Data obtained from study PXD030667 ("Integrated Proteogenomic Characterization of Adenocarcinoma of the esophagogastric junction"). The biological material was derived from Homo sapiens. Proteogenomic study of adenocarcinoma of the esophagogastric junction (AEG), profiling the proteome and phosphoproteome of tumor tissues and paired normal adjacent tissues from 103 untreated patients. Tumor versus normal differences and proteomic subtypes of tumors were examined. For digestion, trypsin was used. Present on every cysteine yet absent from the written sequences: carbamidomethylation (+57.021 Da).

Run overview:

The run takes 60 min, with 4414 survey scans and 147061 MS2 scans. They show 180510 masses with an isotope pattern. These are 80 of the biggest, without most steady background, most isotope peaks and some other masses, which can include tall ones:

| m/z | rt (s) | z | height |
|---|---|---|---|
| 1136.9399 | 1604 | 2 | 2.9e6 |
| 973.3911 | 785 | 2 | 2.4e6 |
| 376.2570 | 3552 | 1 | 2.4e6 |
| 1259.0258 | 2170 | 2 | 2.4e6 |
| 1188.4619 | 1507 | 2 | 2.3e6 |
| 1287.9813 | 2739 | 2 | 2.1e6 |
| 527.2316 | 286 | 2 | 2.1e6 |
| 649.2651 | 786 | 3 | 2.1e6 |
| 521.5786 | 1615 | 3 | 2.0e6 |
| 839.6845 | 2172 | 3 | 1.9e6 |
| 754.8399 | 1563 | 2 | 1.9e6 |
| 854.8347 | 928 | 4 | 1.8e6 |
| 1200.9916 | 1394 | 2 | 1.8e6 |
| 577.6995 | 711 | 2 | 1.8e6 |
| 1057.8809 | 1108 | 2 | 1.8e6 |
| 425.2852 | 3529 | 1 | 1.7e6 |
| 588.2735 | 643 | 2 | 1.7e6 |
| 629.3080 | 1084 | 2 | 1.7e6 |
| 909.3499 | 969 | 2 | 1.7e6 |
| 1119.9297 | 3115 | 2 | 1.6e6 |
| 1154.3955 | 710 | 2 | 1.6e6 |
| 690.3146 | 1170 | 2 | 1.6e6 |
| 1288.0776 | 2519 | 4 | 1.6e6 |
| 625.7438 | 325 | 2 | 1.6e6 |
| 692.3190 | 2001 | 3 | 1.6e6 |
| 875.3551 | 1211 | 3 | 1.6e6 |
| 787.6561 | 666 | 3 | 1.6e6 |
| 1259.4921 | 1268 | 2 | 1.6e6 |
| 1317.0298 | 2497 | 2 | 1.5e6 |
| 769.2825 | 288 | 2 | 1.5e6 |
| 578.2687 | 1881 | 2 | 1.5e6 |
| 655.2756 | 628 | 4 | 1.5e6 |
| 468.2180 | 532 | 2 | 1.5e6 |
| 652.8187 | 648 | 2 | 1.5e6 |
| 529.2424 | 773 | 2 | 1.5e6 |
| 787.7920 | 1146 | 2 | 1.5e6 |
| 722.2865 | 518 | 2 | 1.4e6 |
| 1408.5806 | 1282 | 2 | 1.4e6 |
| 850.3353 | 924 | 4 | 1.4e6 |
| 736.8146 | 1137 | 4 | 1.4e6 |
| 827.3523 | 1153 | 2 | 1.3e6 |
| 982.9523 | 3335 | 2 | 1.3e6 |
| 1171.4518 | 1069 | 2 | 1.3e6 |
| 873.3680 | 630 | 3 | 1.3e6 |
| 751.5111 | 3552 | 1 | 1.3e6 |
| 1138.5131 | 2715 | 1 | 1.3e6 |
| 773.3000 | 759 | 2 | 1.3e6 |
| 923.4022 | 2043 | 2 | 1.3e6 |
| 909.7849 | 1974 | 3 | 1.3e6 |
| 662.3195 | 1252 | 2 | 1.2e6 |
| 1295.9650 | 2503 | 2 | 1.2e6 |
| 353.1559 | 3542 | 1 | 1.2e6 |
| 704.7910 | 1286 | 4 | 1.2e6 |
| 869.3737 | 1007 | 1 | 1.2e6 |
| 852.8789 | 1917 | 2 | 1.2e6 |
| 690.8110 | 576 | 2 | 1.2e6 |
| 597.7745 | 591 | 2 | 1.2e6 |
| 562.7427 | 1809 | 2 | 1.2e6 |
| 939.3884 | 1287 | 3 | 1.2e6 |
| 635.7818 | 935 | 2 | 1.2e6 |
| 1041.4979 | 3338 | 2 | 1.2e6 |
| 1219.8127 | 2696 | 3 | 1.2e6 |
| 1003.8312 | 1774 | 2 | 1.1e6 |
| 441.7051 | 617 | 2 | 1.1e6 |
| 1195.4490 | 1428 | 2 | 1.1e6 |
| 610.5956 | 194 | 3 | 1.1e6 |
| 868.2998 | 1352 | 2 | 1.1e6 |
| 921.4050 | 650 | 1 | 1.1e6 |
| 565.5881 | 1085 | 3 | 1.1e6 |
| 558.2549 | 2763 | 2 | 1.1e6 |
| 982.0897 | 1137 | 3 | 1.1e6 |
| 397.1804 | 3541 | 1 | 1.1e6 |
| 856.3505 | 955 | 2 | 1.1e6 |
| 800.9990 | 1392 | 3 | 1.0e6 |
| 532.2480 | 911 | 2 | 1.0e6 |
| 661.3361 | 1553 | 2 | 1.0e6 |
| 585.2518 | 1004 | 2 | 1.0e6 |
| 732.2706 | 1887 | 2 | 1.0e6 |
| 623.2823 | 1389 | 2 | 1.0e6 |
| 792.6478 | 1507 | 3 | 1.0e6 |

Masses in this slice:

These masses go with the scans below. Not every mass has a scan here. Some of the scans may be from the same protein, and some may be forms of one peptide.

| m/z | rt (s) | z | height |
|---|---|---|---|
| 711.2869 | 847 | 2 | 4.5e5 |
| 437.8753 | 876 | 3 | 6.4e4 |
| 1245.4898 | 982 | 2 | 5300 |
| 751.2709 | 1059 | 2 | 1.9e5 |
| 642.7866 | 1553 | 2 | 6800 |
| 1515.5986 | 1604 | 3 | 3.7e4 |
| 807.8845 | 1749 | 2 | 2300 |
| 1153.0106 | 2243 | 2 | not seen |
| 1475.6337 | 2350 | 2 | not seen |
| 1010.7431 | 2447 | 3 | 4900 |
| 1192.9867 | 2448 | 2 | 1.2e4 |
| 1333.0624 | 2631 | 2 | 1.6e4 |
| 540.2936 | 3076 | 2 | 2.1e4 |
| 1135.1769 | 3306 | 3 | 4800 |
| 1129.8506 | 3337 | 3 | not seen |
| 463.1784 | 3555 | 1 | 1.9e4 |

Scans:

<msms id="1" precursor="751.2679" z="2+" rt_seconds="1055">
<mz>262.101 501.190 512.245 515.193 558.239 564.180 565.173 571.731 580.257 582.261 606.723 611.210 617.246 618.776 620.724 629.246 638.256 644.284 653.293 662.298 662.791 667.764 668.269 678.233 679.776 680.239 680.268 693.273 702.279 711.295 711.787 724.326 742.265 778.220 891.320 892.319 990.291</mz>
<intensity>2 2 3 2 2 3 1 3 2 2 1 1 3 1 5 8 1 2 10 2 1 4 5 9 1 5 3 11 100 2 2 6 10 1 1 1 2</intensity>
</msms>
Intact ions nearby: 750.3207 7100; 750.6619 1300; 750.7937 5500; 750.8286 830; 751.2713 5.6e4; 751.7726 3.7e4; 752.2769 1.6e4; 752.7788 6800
Shortlist:
  S(ph)TGRES(ph)PDHLDQ 0.95
Source protein: Cell surface A33 antigen (GPA33, Q99795)
Explained peaks:
262.101: y2
512.245: y4
515.193: b9-H3PO4++
564.180: b9++
571.731: b10-H3PO4++
611.210: b5
617.246: y10++
618.776: y11-H3PO4++
620.724: b10++
629.246: b11-H3PO4++
667.764: y11++
668.269: y11++ isotope
678.233: b11++
680.239: b6-H3PO4
702.279: parent-H3PO4++
724.326: y6
742.265: parent-H2O++
778.220: b6
891.320: y7
892.319: b8-H3PO4
990.291: b8

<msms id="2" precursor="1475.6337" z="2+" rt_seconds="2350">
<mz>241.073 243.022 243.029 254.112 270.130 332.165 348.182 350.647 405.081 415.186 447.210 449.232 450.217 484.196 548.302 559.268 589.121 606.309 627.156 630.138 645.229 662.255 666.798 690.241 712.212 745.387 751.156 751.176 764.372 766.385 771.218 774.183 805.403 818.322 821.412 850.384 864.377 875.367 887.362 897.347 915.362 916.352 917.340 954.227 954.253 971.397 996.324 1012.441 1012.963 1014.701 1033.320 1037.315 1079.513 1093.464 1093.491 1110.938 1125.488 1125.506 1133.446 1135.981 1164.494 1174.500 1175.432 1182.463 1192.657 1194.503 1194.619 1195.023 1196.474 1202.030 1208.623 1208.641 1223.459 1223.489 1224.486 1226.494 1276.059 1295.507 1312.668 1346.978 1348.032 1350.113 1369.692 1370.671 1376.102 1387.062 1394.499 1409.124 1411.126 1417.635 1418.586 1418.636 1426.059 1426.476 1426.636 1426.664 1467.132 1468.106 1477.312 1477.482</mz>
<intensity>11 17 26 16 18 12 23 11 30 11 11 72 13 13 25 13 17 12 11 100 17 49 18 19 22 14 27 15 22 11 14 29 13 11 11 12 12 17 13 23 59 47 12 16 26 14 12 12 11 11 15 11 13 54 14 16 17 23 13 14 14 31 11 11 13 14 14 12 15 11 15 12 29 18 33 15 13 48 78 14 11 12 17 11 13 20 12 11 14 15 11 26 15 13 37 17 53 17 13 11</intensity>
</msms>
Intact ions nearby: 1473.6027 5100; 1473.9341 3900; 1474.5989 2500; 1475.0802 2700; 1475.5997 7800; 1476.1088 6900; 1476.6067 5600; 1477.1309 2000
Shortlist:
  ERECSPSS(ph)PLPPLPEDEEGSEVTNSK 0.60
  ERECSPS(ph)SPLPPLPEDEEGSEVTNSK 0.25
Too few site-determining ions to place the modification firmly.
Source protein: Protein lin-37 homolog (LIN37, Q96GY3)
Explained peaks (top candidate):
348.182: y3
415.186: b3
449.232: y4
548.302: y5
645.229: b5-NH3
662.255: b5
764.372: y7
821.412: y8
915.362: b8-H3PO4
996.324: b8-NH3
1125.506: b10-H3PO4
1135.981: y21-H2O++
1194.503: y11
1223.489: b10
1411.126: y25++
1426.636: parent-H3PO4++
1467.132: parent-NH3++

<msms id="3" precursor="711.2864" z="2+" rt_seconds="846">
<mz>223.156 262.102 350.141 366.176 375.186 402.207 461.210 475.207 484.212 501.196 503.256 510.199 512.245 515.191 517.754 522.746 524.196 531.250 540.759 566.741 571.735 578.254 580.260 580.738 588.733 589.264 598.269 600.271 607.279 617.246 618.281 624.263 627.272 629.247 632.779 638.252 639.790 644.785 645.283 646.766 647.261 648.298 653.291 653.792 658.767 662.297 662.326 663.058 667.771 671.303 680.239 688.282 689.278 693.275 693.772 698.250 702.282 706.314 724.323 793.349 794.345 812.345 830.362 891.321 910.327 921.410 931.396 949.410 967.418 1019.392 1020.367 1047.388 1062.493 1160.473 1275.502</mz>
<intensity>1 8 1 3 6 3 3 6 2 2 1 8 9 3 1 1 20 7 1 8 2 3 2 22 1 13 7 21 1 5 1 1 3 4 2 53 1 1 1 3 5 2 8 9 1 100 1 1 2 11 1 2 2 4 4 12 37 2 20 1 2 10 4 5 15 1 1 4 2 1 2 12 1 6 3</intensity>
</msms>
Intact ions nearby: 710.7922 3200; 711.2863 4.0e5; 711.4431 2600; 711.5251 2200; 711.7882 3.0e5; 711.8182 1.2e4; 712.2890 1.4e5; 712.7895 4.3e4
Compared with scan 1, the neutral mass is about 79.96 Da lighter. Recurring here: scan 1's y2, y4, y6, y7, y10++ and y11++. Shifted by that mass, divided by the ion's charge: scan 1's b5 to 531.250, b6 to 698.250, b8 to 910.327, b9++ to 524.196, b10++ to 580.738.
Shortlist:
  STGRES(ph)PDHLDQ 0.99
Source protein: Cell surface A33 antigen (GPA33, Q99795)
Explained peaks:
262.102: y2
366.176: int. DHL
375.186: y3
402.207: b4
475.207: b9-H3PO4++
503.256: a5
512.245: y4
515.191: b9-H2O++
524.196: b9++
531.250: b5
571.735: b10-H2O++
578.254: int. PDHLD
580.738: b10++
588.733: y9++
589.264: b11-H3PO4++
600.271: b6-H3PO4
617.246: y10++
627.272: y5
629.247: b11-H2O++
638.252: b11++
658.767: y11-H2O++
662.297: parent-H3PO4++
667.771: y11++
680.239: b6-H2O
698.250: b6
702.282: parent-H2O++
706.314: y6-H2O
724.323: y6
793.349: y7-H3PO4
812.345: b8-H3PO4
891.321: y7
910.327: b8
949.410: b9-H3PO4
1019.392: a9
1020.367: y8
1047.388: b9
1062.493: b10-H3PO4
1160.473: b10
1275.502: b11

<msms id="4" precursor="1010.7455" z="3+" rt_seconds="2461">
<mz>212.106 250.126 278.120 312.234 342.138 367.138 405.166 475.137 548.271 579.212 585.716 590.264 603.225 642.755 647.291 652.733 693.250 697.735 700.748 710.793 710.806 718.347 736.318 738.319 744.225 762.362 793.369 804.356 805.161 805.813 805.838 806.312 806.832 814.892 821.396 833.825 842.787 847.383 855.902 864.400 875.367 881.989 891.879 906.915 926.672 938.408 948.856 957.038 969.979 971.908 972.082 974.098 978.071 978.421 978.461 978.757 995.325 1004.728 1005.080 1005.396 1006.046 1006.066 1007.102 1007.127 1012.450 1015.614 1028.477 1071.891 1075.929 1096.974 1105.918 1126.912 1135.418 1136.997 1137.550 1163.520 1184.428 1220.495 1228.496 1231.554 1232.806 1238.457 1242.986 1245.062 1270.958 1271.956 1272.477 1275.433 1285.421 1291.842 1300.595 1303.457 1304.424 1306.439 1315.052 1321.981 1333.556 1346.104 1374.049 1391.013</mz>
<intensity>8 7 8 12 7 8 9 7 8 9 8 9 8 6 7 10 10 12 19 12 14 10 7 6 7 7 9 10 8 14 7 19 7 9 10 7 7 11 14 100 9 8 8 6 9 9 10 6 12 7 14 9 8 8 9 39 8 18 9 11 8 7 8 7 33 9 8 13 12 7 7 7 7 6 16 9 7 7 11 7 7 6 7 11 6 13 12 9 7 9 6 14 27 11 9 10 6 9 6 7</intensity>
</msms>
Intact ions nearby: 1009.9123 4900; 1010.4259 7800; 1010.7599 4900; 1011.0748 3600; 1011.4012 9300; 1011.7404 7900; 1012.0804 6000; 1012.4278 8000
Shortlist:
  ERECS(ph)PSS(ph)PLPPLPEDEEGSEVTNSK 0.40
  ERECS(ph)PS(ph)SPLPPLPEDEEGSEVTNSK 0.10
  ERECSPS(ph)S(ph)PLPPLPEDEEGSEVTNSK 0.10
Too few site-determining ions to place the modification firmly.
Source protein: Protein lin-37 homolog (LIN37, Q96GY3), if the peptide is right
Explained peaks (top candidate):
603.225: b10-H3PO4++
700.748: b11++
710.806: y13++
805.813: b13++
806.312: b13++ isotope
821.396: y8
864.400: y16++
978.071: parent-H3PO4+++
995.325: b8-H3PO4
1004.728: parent-H2O+++
1005.080: parent-NH3+++
1228.496: y22++
1285.421: b10-H2O
1303.457: b10

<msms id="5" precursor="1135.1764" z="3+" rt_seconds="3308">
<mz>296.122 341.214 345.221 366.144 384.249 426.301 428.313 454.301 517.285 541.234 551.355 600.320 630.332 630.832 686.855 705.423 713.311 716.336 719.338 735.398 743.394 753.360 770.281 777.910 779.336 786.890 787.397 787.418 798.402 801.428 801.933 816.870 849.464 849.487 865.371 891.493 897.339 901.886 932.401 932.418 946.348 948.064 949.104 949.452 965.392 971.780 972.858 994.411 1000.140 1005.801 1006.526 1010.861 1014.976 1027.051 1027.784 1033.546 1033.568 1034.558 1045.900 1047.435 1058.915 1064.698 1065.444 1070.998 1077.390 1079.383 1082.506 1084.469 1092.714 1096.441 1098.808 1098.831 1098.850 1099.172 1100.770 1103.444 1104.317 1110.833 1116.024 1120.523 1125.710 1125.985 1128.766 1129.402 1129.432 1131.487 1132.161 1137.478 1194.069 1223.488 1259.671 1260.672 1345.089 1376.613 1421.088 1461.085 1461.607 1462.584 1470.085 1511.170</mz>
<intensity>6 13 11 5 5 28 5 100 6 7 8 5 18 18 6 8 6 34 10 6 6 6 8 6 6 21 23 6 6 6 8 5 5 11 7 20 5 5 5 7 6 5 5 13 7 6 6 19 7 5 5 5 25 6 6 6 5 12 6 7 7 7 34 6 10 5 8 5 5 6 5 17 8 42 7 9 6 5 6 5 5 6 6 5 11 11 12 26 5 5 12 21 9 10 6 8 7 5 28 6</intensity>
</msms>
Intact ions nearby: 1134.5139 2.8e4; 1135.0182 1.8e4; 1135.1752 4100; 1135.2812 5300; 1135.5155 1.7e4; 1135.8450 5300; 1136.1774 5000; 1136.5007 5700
Shortlist:
  IPS(ph)PLQPEM(ox)QGTPDDEPSEPEPSPSTLIYR 0.60
Source protein: Protein lin-37 homolog (LIN37, Q96GY3), if the peptide is right
Explained peaks:
517.285: y9++
630.332: y11++
630.832: y11++ isotope
716.336: b6
735.398: y6-NH3
786.890: y14++
787.397: y14++ isotope
849.487: y7
1014.976: y18++
1033.568: y9
1259.671: y11

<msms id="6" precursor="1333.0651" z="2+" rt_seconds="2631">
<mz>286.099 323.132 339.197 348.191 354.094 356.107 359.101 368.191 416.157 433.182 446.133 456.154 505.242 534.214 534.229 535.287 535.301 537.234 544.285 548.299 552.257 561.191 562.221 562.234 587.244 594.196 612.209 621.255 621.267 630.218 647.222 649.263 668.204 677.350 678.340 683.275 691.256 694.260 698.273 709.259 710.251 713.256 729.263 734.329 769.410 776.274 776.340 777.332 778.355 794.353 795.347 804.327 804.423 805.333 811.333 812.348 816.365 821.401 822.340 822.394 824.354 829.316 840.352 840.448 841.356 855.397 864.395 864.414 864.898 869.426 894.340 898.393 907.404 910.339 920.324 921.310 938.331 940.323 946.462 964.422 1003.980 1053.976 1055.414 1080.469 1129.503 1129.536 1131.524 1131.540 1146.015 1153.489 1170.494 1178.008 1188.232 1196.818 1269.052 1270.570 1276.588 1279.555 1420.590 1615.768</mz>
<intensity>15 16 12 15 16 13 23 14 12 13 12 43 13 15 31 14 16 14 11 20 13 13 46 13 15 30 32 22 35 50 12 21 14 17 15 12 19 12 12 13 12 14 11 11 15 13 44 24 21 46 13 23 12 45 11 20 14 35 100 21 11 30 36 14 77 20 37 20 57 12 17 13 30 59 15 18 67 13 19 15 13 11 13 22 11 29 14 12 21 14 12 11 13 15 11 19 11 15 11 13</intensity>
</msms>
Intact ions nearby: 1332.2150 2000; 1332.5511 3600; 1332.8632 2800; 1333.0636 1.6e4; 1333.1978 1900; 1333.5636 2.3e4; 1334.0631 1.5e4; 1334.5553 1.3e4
Shortlist:
  ECSPSS(ph)PLPPLPEDEEGSEVTNSK 0.75
  ECS(ph)PSSPLPPLPEDEEGSEVTNSK 0.10
Too few site-determining ions to place the modification firmly.
Source protein: Protein lin-37 homolog (LIN37, Q96GY3)
Explained peaks (top candidate):
348.191: y3
359.101: b3-H2O
456.154: b4-H2O
548.299: y5
561.191: b5
630.218: b6-H3PO4
677.350: y6
821.401: y8
840.352: b8-H3PO4
855.397: y16-H2O++
864.395: y16++
864.898: y16++ isotope
910.339: a8
920.324: b8-H2O
938.331: b8
1003.980: y19-H3PO4++
1420.590: y13

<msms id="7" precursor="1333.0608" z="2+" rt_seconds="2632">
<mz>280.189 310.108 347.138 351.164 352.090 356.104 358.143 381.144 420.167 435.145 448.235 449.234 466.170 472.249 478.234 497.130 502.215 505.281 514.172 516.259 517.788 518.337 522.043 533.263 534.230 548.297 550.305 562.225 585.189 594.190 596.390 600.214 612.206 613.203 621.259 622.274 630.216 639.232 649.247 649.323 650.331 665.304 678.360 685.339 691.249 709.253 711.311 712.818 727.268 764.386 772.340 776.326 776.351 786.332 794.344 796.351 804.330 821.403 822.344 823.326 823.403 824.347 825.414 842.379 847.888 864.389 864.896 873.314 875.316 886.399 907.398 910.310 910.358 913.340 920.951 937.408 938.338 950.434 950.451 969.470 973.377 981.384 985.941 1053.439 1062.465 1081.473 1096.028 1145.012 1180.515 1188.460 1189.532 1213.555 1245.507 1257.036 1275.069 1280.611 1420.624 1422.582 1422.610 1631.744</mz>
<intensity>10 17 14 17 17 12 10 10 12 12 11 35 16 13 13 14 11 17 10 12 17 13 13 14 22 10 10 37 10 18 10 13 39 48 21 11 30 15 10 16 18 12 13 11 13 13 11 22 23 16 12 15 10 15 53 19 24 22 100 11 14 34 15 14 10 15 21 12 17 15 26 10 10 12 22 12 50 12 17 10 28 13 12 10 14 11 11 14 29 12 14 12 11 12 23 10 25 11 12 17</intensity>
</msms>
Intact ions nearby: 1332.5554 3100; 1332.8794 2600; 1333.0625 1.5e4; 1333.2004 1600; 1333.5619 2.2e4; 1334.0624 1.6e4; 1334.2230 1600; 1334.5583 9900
Shortlist:
  ECSPSS(ph)PLPPLPEDEEGSEVTNSK 0.70
  ECSPS(ph)SPLPPLPEDEEGSEVTNSK 0.20
Too few site-determining ions to place the modification firmly.
Source protein: Protein lin-37 homolog (LIN37, Q96GY3)
Explained peaks (top candidate):
449.234: y4
548.297: y5
630.216: b6-H3PO4
727.268: b7-H3PO4
764.386: y7
821.403: y8
864.389: y16++
864.896: y16++ isotope
920.951: y17++
937.408: b9-H3PO4
938.338: b8
950.451: y9
969.470: y18++
1062.465: y10-NH3
1096.028: y21-H3PO4++
1145.012: y21++
1245.507: b11
1420.624: y13

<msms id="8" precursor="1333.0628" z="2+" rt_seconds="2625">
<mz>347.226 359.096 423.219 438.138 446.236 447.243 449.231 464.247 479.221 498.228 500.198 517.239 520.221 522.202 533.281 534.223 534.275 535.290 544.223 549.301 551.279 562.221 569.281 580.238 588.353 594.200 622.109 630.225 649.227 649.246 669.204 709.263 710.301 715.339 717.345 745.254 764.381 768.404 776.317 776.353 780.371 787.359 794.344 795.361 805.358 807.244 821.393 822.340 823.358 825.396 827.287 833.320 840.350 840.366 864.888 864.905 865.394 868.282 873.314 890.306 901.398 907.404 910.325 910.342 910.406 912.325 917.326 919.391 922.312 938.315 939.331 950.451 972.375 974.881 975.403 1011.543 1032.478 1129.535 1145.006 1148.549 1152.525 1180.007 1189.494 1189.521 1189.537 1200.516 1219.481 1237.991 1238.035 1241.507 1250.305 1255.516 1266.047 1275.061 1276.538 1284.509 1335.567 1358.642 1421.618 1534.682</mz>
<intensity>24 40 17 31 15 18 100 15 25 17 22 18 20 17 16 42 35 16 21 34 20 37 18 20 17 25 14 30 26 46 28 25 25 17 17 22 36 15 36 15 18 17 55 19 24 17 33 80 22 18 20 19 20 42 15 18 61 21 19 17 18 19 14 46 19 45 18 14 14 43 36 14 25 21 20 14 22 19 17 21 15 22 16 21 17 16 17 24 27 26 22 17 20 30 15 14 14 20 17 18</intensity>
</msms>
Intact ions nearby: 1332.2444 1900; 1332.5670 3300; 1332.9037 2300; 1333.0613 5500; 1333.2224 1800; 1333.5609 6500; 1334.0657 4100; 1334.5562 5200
Shortlist:
  ECSPSS(ph)PLPPLPEDEEGSEVTNSK 0.40
  ECS(ph)PSSPLPPLPEDEEGSEVTNSK 0.30
  ECSPS(ph)SPLPPLPEDEEGSEVTNSK 0.15
Too few site-determining ions to place the modification firmly.
Source protein: Protein lin-37 homolog (LIN37, Q96GY3)
Explained peaks (top candidate):
359.096: b3-H2O
449.231: y4
630.225: b6-H3PO4
764.381: y7
807.244: b7-H2O
821.393: y8
840.350: b8-H3PO4
938.315: b8
950.451: y9
1145.006: y21++
1180.007: y22-NH3++

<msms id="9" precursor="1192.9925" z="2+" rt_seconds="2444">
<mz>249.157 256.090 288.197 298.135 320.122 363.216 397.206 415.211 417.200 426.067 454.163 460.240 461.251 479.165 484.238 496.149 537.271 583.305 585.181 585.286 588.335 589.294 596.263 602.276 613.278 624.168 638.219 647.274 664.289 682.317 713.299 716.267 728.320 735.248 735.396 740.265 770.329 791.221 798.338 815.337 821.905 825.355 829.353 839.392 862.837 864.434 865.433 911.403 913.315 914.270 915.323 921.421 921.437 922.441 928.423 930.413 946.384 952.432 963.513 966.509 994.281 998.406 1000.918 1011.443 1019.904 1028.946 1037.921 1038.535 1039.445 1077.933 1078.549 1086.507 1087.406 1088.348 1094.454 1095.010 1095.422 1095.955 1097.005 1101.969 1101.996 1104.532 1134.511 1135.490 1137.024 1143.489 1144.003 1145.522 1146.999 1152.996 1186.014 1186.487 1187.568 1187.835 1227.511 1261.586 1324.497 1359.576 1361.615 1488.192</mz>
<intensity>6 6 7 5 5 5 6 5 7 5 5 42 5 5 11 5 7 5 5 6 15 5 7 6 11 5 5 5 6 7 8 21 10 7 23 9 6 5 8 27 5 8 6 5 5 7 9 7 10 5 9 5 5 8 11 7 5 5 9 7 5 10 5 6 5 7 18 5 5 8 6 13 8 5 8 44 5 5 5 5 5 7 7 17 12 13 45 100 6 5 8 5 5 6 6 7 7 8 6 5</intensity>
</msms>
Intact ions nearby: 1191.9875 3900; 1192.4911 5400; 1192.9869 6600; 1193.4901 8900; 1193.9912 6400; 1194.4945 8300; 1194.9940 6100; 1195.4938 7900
Shortlist:
  VISDS(ph)ESDIGGS(ph)DVEFKPDTK 0.45
  VISDSES(ph)DIGGS(ph)DVEFKPDTK 0.45
  VIS(ph)DSESDIGGS(ph)DVEFKPDTK 0.10
Too few site-determining ions to place the modification firmly.
Source protein: DNA mismatch repair protein Msh6 (MSH6, P52701)
Explained peaks (top candidate):
397.206: b4-H2O
415.211: b4
460.240: y4
484.238: b5-H3PO4
588.335: y5
613.278: b6-H3PO4
728.320: y13-NH3++
735.396: y6
815.337: b8-H3PO4
829.353: y15-NH3++
864.434: y7
913.315: b8
928.423: b9-H3PO4
963.513: y8
1037.921: y19-H3PO4++
1078.549: y9
1094.454: y20-H3PO4++
1144.003: parent-H3PO4++
1227.511: y10-H2O
1261.586: y12-H3PO4
1324.497: b13-H3PO4
1359.576: y12

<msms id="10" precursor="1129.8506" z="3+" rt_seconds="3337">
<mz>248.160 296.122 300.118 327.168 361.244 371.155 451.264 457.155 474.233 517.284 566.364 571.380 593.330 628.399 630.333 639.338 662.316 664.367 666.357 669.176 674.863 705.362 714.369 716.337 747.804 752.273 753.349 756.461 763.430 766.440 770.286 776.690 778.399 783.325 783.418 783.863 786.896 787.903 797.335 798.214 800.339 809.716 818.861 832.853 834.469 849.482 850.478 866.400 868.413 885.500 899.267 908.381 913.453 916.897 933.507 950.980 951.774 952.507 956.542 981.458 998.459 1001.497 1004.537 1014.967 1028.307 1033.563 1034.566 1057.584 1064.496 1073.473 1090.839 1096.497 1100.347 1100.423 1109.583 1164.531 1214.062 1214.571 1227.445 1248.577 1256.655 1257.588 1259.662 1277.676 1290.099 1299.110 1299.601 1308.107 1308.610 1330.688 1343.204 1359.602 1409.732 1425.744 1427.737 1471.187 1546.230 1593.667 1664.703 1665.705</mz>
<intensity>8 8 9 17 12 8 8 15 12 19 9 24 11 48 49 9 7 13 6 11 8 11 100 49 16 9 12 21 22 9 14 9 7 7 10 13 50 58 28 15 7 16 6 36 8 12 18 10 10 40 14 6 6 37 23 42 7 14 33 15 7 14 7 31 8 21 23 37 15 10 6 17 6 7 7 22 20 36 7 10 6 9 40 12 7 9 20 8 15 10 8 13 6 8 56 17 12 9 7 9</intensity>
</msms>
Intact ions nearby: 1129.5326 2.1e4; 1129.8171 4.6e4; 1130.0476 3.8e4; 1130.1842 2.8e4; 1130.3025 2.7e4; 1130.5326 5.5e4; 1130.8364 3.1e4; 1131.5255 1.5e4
Shortlist:
  IPS(ph)PLQPEMQGTPDDEPSEPEPSPSTLIYR 0.90
Source protein: Protein lin-37 homolog (LIN37, Q96GY3)
Explained peaks:
451.264: y3
517.284: y9++
630.333: y11++
716.337: b6
786.896: y14++
849.482: y7
1014.967: y18++
1033.563: y9
1034.566: y9 isotope
1073.473: b9
1259.662: y11
1359.602: b12

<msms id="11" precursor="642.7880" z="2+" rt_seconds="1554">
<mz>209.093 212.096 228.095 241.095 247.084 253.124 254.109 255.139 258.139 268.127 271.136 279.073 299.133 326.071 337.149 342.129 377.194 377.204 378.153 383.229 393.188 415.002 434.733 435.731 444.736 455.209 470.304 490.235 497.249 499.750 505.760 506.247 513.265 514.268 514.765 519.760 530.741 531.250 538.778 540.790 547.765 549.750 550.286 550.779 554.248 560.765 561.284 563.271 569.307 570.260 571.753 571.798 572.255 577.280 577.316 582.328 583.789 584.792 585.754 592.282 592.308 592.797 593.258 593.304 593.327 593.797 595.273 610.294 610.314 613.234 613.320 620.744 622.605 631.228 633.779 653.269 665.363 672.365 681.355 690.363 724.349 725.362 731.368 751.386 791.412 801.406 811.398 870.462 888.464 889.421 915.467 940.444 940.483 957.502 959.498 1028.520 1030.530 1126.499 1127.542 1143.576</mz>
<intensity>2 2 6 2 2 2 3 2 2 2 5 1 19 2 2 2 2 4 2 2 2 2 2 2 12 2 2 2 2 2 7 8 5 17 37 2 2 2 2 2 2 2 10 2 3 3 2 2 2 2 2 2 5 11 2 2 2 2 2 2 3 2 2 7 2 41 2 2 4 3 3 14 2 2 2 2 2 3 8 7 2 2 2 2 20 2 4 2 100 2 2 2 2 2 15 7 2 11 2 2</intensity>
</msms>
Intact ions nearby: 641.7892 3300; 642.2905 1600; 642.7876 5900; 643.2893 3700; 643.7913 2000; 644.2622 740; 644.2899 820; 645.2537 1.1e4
Shortlist:
  SAS(ph)APTLAETEK 0.99
Source protein: a variant or close relative of Liprin-beta-1 (PPFIBP1, Q86W92)
Explained peaks:
228.095: b3-H3PO4
299.133: b4-H3PO4
326.071: b3
377.204: y3
383.229: int. APTL
435.731: y8-H2O++
444.736: y8++
506.247: y4
514.765: y10-H3PO4++
550.286: y11-H3PO4++
577.280: y5
593.797: parent-H3PO4++
610.314: b7-H3PO4
613.320: int. PTLAET
633.779: parent-H2O++
681.355: b8-H3PO4
690.363: y6
791.412: y7
888.464: y8
959.498: y9
1028.520: y10-H3PO4
1126.499: y10

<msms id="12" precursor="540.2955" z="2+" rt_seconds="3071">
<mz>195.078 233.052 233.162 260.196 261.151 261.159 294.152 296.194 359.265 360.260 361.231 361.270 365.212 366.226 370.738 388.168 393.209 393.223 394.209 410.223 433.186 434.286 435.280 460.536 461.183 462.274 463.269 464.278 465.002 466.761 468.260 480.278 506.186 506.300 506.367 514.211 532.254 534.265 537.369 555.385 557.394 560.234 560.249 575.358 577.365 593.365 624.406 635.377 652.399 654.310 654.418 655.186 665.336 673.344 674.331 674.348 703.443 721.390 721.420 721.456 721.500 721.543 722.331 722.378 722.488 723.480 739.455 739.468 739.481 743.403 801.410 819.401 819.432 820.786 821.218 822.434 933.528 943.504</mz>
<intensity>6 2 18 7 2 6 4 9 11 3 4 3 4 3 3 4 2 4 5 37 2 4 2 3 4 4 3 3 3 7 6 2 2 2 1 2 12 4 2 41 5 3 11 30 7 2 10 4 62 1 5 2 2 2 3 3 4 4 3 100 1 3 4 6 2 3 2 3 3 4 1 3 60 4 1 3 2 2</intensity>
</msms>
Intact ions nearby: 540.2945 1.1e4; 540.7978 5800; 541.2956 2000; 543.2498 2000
Shortlist:
  FLPS(ph)PVVIK 0.99
Source protein: Cullin-3 (CUL3, Q13618)
Explained peaks:
233.162: a2
260.196: y2
261.159: b2
296.194: int. PVV
359.265: y3
361.231: y7-H3PO4++
410.223: y7++
466.761: y8++
555.385: y5
560.249: int. PS(ph)PVV
624.406: y6-H3PO4
721.456: y7-H3PO4
722.378: y6
819.432: y7

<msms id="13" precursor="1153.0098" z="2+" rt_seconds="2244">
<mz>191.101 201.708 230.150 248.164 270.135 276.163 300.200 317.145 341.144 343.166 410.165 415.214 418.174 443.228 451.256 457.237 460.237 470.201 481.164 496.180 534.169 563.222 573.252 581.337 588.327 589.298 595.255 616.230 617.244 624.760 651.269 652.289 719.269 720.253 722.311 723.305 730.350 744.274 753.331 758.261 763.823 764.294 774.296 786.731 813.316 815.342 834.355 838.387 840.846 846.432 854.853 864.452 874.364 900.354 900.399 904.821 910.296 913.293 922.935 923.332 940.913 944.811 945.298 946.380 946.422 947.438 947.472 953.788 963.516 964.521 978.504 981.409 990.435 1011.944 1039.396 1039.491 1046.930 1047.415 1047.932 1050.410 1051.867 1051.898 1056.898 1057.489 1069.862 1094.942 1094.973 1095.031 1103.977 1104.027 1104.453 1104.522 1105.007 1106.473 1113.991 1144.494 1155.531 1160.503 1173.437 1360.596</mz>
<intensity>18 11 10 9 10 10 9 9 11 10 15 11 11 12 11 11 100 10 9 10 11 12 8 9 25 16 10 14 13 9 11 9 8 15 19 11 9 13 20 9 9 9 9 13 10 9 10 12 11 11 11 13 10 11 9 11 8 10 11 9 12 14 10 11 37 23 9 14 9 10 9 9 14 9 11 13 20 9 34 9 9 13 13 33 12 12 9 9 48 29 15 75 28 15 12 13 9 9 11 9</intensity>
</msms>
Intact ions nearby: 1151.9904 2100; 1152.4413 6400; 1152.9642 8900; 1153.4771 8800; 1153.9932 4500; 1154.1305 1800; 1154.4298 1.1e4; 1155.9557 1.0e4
Shortlist:
  VISDSESDIGGS(ph)DVEFKPDTK 0.40
  VISDSES(ph)DIGGSDVEFKPDTK 0.35
  VISDS(ph)ESDIGGSDVEFKPDTK 0.10
Too few site-determining ions to place the modification firmly.
Source protein: DNA mismatch repair protein Msh6 (MSH6, P52701)
Explained peaks (top candidate):
230.150: y2-H2O
248.164: y2
415.214: b4
460.237: y4
588.327: y5
815.342: b8-H2O
846.432: y7-H2O
864.452: y7
922.935: b18-H3PO4++
946.422: b9
963.516: y8
964.521: y8 isotope
1046.930: y19++
1094.973: y20-NH3++
1104.027: parent-H3PO4++
1144.494: parent-NH3++

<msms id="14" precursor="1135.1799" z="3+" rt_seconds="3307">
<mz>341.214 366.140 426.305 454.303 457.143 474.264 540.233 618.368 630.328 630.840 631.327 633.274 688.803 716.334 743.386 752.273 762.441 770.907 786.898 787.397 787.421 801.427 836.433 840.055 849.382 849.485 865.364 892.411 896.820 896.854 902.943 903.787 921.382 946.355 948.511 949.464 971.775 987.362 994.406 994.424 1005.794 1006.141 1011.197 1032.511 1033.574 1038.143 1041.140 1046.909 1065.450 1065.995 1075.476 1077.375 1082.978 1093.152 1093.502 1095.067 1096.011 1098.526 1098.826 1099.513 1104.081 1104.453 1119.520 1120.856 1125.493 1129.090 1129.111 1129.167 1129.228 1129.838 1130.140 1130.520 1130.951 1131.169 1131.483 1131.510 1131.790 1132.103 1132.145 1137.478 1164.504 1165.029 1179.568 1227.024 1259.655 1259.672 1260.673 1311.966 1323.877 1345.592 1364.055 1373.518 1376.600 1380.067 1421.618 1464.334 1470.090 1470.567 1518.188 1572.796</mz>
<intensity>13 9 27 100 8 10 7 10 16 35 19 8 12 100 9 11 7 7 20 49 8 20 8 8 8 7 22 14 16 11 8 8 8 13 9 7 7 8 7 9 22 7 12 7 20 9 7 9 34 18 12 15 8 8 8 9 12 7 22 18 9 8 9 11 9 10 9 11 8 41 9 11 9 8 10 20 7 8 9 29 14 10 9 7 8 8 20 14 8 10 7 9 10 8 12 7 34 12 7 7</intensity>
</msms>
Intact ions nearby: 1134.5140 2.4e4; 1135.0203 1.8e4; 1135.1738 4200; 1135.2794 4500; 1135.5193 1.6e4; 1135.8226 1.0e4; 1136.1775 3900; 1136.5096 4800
Compared with scan 10, this peptide measures about 15.99 Da heavier. The peaks in common include scan 10's b6, y7, y9, y11, y11++ and y14++.
Shortlist:
  IPS(ph)PLQPEM(ox)QGTPDDEPSEPEPSPSTLIYR 0.55
Source protein: Protein lin-37 homolog (LIN37, Q96GY3), if the peptide is right
Explained peaks:
618.368: b6-H3PO4
630.328: y11++
716.334: b6
786.898: y14++
849.485: y7
1033.574: y9
1129.167: parent-H2O+++
1259.655: y11
1572.796: y14

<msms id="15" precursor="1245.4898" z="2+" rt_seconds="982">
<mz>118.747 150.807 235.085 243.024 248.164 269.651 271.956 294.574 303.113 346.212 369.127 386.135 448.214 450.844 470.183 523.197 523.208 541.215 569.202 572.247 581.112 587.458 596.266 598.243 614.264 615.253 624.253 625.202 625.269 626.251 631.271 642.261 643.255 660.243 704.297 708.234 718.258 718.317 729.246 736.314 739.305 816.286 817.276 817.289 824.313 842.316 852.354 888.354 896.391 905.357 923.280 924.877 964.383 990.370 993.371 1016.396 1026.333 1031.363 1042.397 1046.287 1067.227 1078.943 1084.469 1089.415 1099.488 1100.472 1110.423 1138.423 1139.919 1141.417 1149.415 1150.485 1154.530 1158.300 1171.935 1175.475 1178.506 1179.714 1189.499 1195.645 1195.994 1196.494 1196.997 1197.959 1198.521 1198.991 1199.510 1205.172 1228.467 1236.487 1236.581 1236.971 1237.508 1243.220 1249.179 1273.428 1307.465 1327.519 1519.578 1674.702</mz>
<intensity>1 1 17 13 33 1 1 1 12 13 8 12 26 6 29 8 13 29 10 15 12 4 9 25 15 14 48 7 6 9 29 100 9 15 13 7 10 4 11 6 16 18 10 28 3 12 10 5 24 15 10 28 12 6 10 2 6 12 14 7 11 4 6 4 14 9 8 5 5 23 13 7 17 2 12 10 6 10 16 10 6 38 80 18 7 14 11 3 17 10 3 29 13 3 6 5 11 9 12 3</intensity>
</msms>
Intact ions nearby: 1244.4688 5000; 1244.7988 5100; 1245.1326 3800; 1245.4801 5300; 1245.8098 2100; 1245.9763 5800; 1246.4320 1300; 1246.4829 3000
Shortlist:
  THCAATPSSSEDTETVSNS(ph)SEGR 0.75
  THCAATPSSSEDTETVSNSS(ph)EGR 0.05
Too few site-determining ions to place the modification firmly.
Source protein: Autophagy-related protein 13 (ATG13, O75143)
Explained peaks (top candidate):
303.113: int. CAA
448.214: y4
470.183: b4
523.208: b5-H2O
541.215: b5
624.253: b6-H2O
631.271: y6-H3PO4
642.261: b6
718.317: y7-H3PO4
729.246: y6
739.305: b7
816.286: y7
824.313: y15-NH3++
924.877: y17++
1016.396: y9
1149.415: b22-H2O++
1196.494: parent-H3PO4++
1196.997: parent-H3PO4++ isotope
1228.467: y11-H2O
1236.487: parent-H2O++
1236.971: parent-NH3++
1327.519: b13-H2O
1674.702: b16

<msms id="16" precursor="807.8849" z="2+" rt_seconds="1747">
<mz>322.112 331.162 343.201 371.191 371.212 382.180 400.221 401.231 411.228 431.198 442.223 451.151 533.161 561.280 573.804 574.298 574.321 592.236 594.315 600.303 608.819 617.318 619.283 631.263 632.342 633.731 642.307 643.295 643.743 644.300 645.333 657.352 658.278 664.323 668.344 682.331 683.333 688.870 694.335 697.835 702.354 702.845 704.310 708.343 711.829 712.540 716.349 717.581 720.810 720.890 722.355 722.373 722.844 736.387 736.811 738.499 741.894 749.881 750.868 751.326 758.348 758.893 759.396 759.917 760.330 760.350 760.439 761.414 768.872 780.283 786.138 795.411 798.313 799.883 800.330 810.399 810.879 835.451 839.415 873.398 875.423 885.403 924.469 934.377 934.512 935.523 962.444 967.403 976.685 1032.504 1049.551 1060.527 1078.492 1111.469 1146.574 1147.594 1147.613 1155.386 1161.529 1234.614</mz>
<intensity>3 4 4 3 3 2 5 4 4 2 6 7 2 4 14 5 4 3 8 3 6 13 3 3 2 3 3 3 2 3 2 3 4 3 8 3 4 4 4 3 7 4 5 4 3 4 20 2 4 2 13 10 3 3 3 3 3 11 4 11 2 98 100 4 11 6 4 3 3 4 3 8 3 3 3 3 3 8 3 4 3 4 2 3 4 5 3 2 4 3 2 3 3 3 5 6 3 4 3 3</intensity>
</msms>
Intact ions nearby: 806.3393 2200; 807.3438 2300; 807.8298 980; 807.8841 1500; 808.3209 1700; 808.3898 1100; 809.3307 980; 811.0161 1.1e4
Shortlist:
  LS(ph)TSPDVIQGHQPR 0.60
  LST(ph)SPDVIQGHQPR 0.35
Too few site-determining ions to place the modification firmly.
Source protein: Ubiquitin-conjugating enzyme E2 J1 (UBE2J1, Q9Y385)
Explained peaks (top candidate):
371.191: b4-H3PO4
451.151: b4-H2O
573.804: y10++
594.315: y5
617.318: y11++
682.331: b7-H3PO4
702.354: y13-H3PO4++
711.829: b13-H2O++
722.373: y6
758.893: parent-H3PO4++
759.396: parent-H3PO4++ isotope
795.411: b8-H3PO4
835.451: y7
934.512: y8
1032.504: y9-NH3
1049.551: y9
1078.492: b10

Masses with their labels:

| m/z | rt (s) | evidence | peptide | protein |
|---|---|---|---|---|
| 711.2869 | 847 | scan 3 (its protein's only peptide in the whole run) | STGRES(ph)PDHLDQ | GPA33 (rests on one peptide) |
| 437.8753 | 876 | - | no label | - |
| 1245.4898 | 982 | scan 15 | THCAATPSSSEDTETVSNS(ph)SEGR (site uncertain) | ATG13 |
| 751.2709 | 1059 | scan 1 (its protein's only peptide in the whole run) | S(ph)TGRES(ph)PDHLDQ | GPA33 (rests on one peptide) |
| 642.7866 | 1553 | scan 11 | SAS(ph)APTLAETEK | a variant or close relative of PPFIBP1 |
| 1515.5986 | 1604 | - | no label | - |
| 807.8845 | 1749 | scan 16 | LS(ph)TSPDVIQGHQPR (site uncertain) | UBE2J1 |
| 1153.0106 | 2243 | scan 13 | VISDSESDIGGS(ph)DVEFKPDTK (site uncertain) | MSH6 |
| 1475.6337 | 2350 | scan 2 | ERECSPSS(ph)PLPPLPEDEEGSEVTNSK (site uncertain) | LIN37 |
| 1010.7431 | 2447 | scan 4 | ERECS(ph)PSS(ph)PLPPLPEDEEGSEVTNSK (only a guess) | LIN37, if the peptide is right |
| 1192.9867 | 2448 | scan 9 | VISDS(ph)ESDIGGS(ph)DVEFKPDTK (site uncertain) | MSH6 |
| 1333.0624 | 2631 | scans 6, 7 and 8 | ECSPSS(ph)PLPPLPEDEEGSEVTNSK (site uncertain) | LIN37 |
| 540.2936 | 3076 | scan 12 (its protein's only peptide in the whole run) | FLPS(ph)PVVIK | CUL3 (rests on one peptide) |
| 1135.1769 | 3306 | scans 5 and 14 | IPS(ph)PLQPEM(ox)QGTPDDEPSEPEPSPSTLIYR (uncertain) | LIN37, if the peptide is right |
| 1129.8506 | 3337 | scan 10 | IPS(ph)PLQPEMQGTPDDEPSEPEPSPSTLIYR | LIN37 |
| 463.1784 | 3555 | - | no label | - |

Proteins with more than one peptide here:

- Scans 2, 6, 7, 8 and 10: 3 peptides of Protein lin-37 homolog (LIN37, Q96GY3). These scans cover residues 131-156 and 180-209 of its 246 residues. Scans 4, 5 and 14 may belong here too.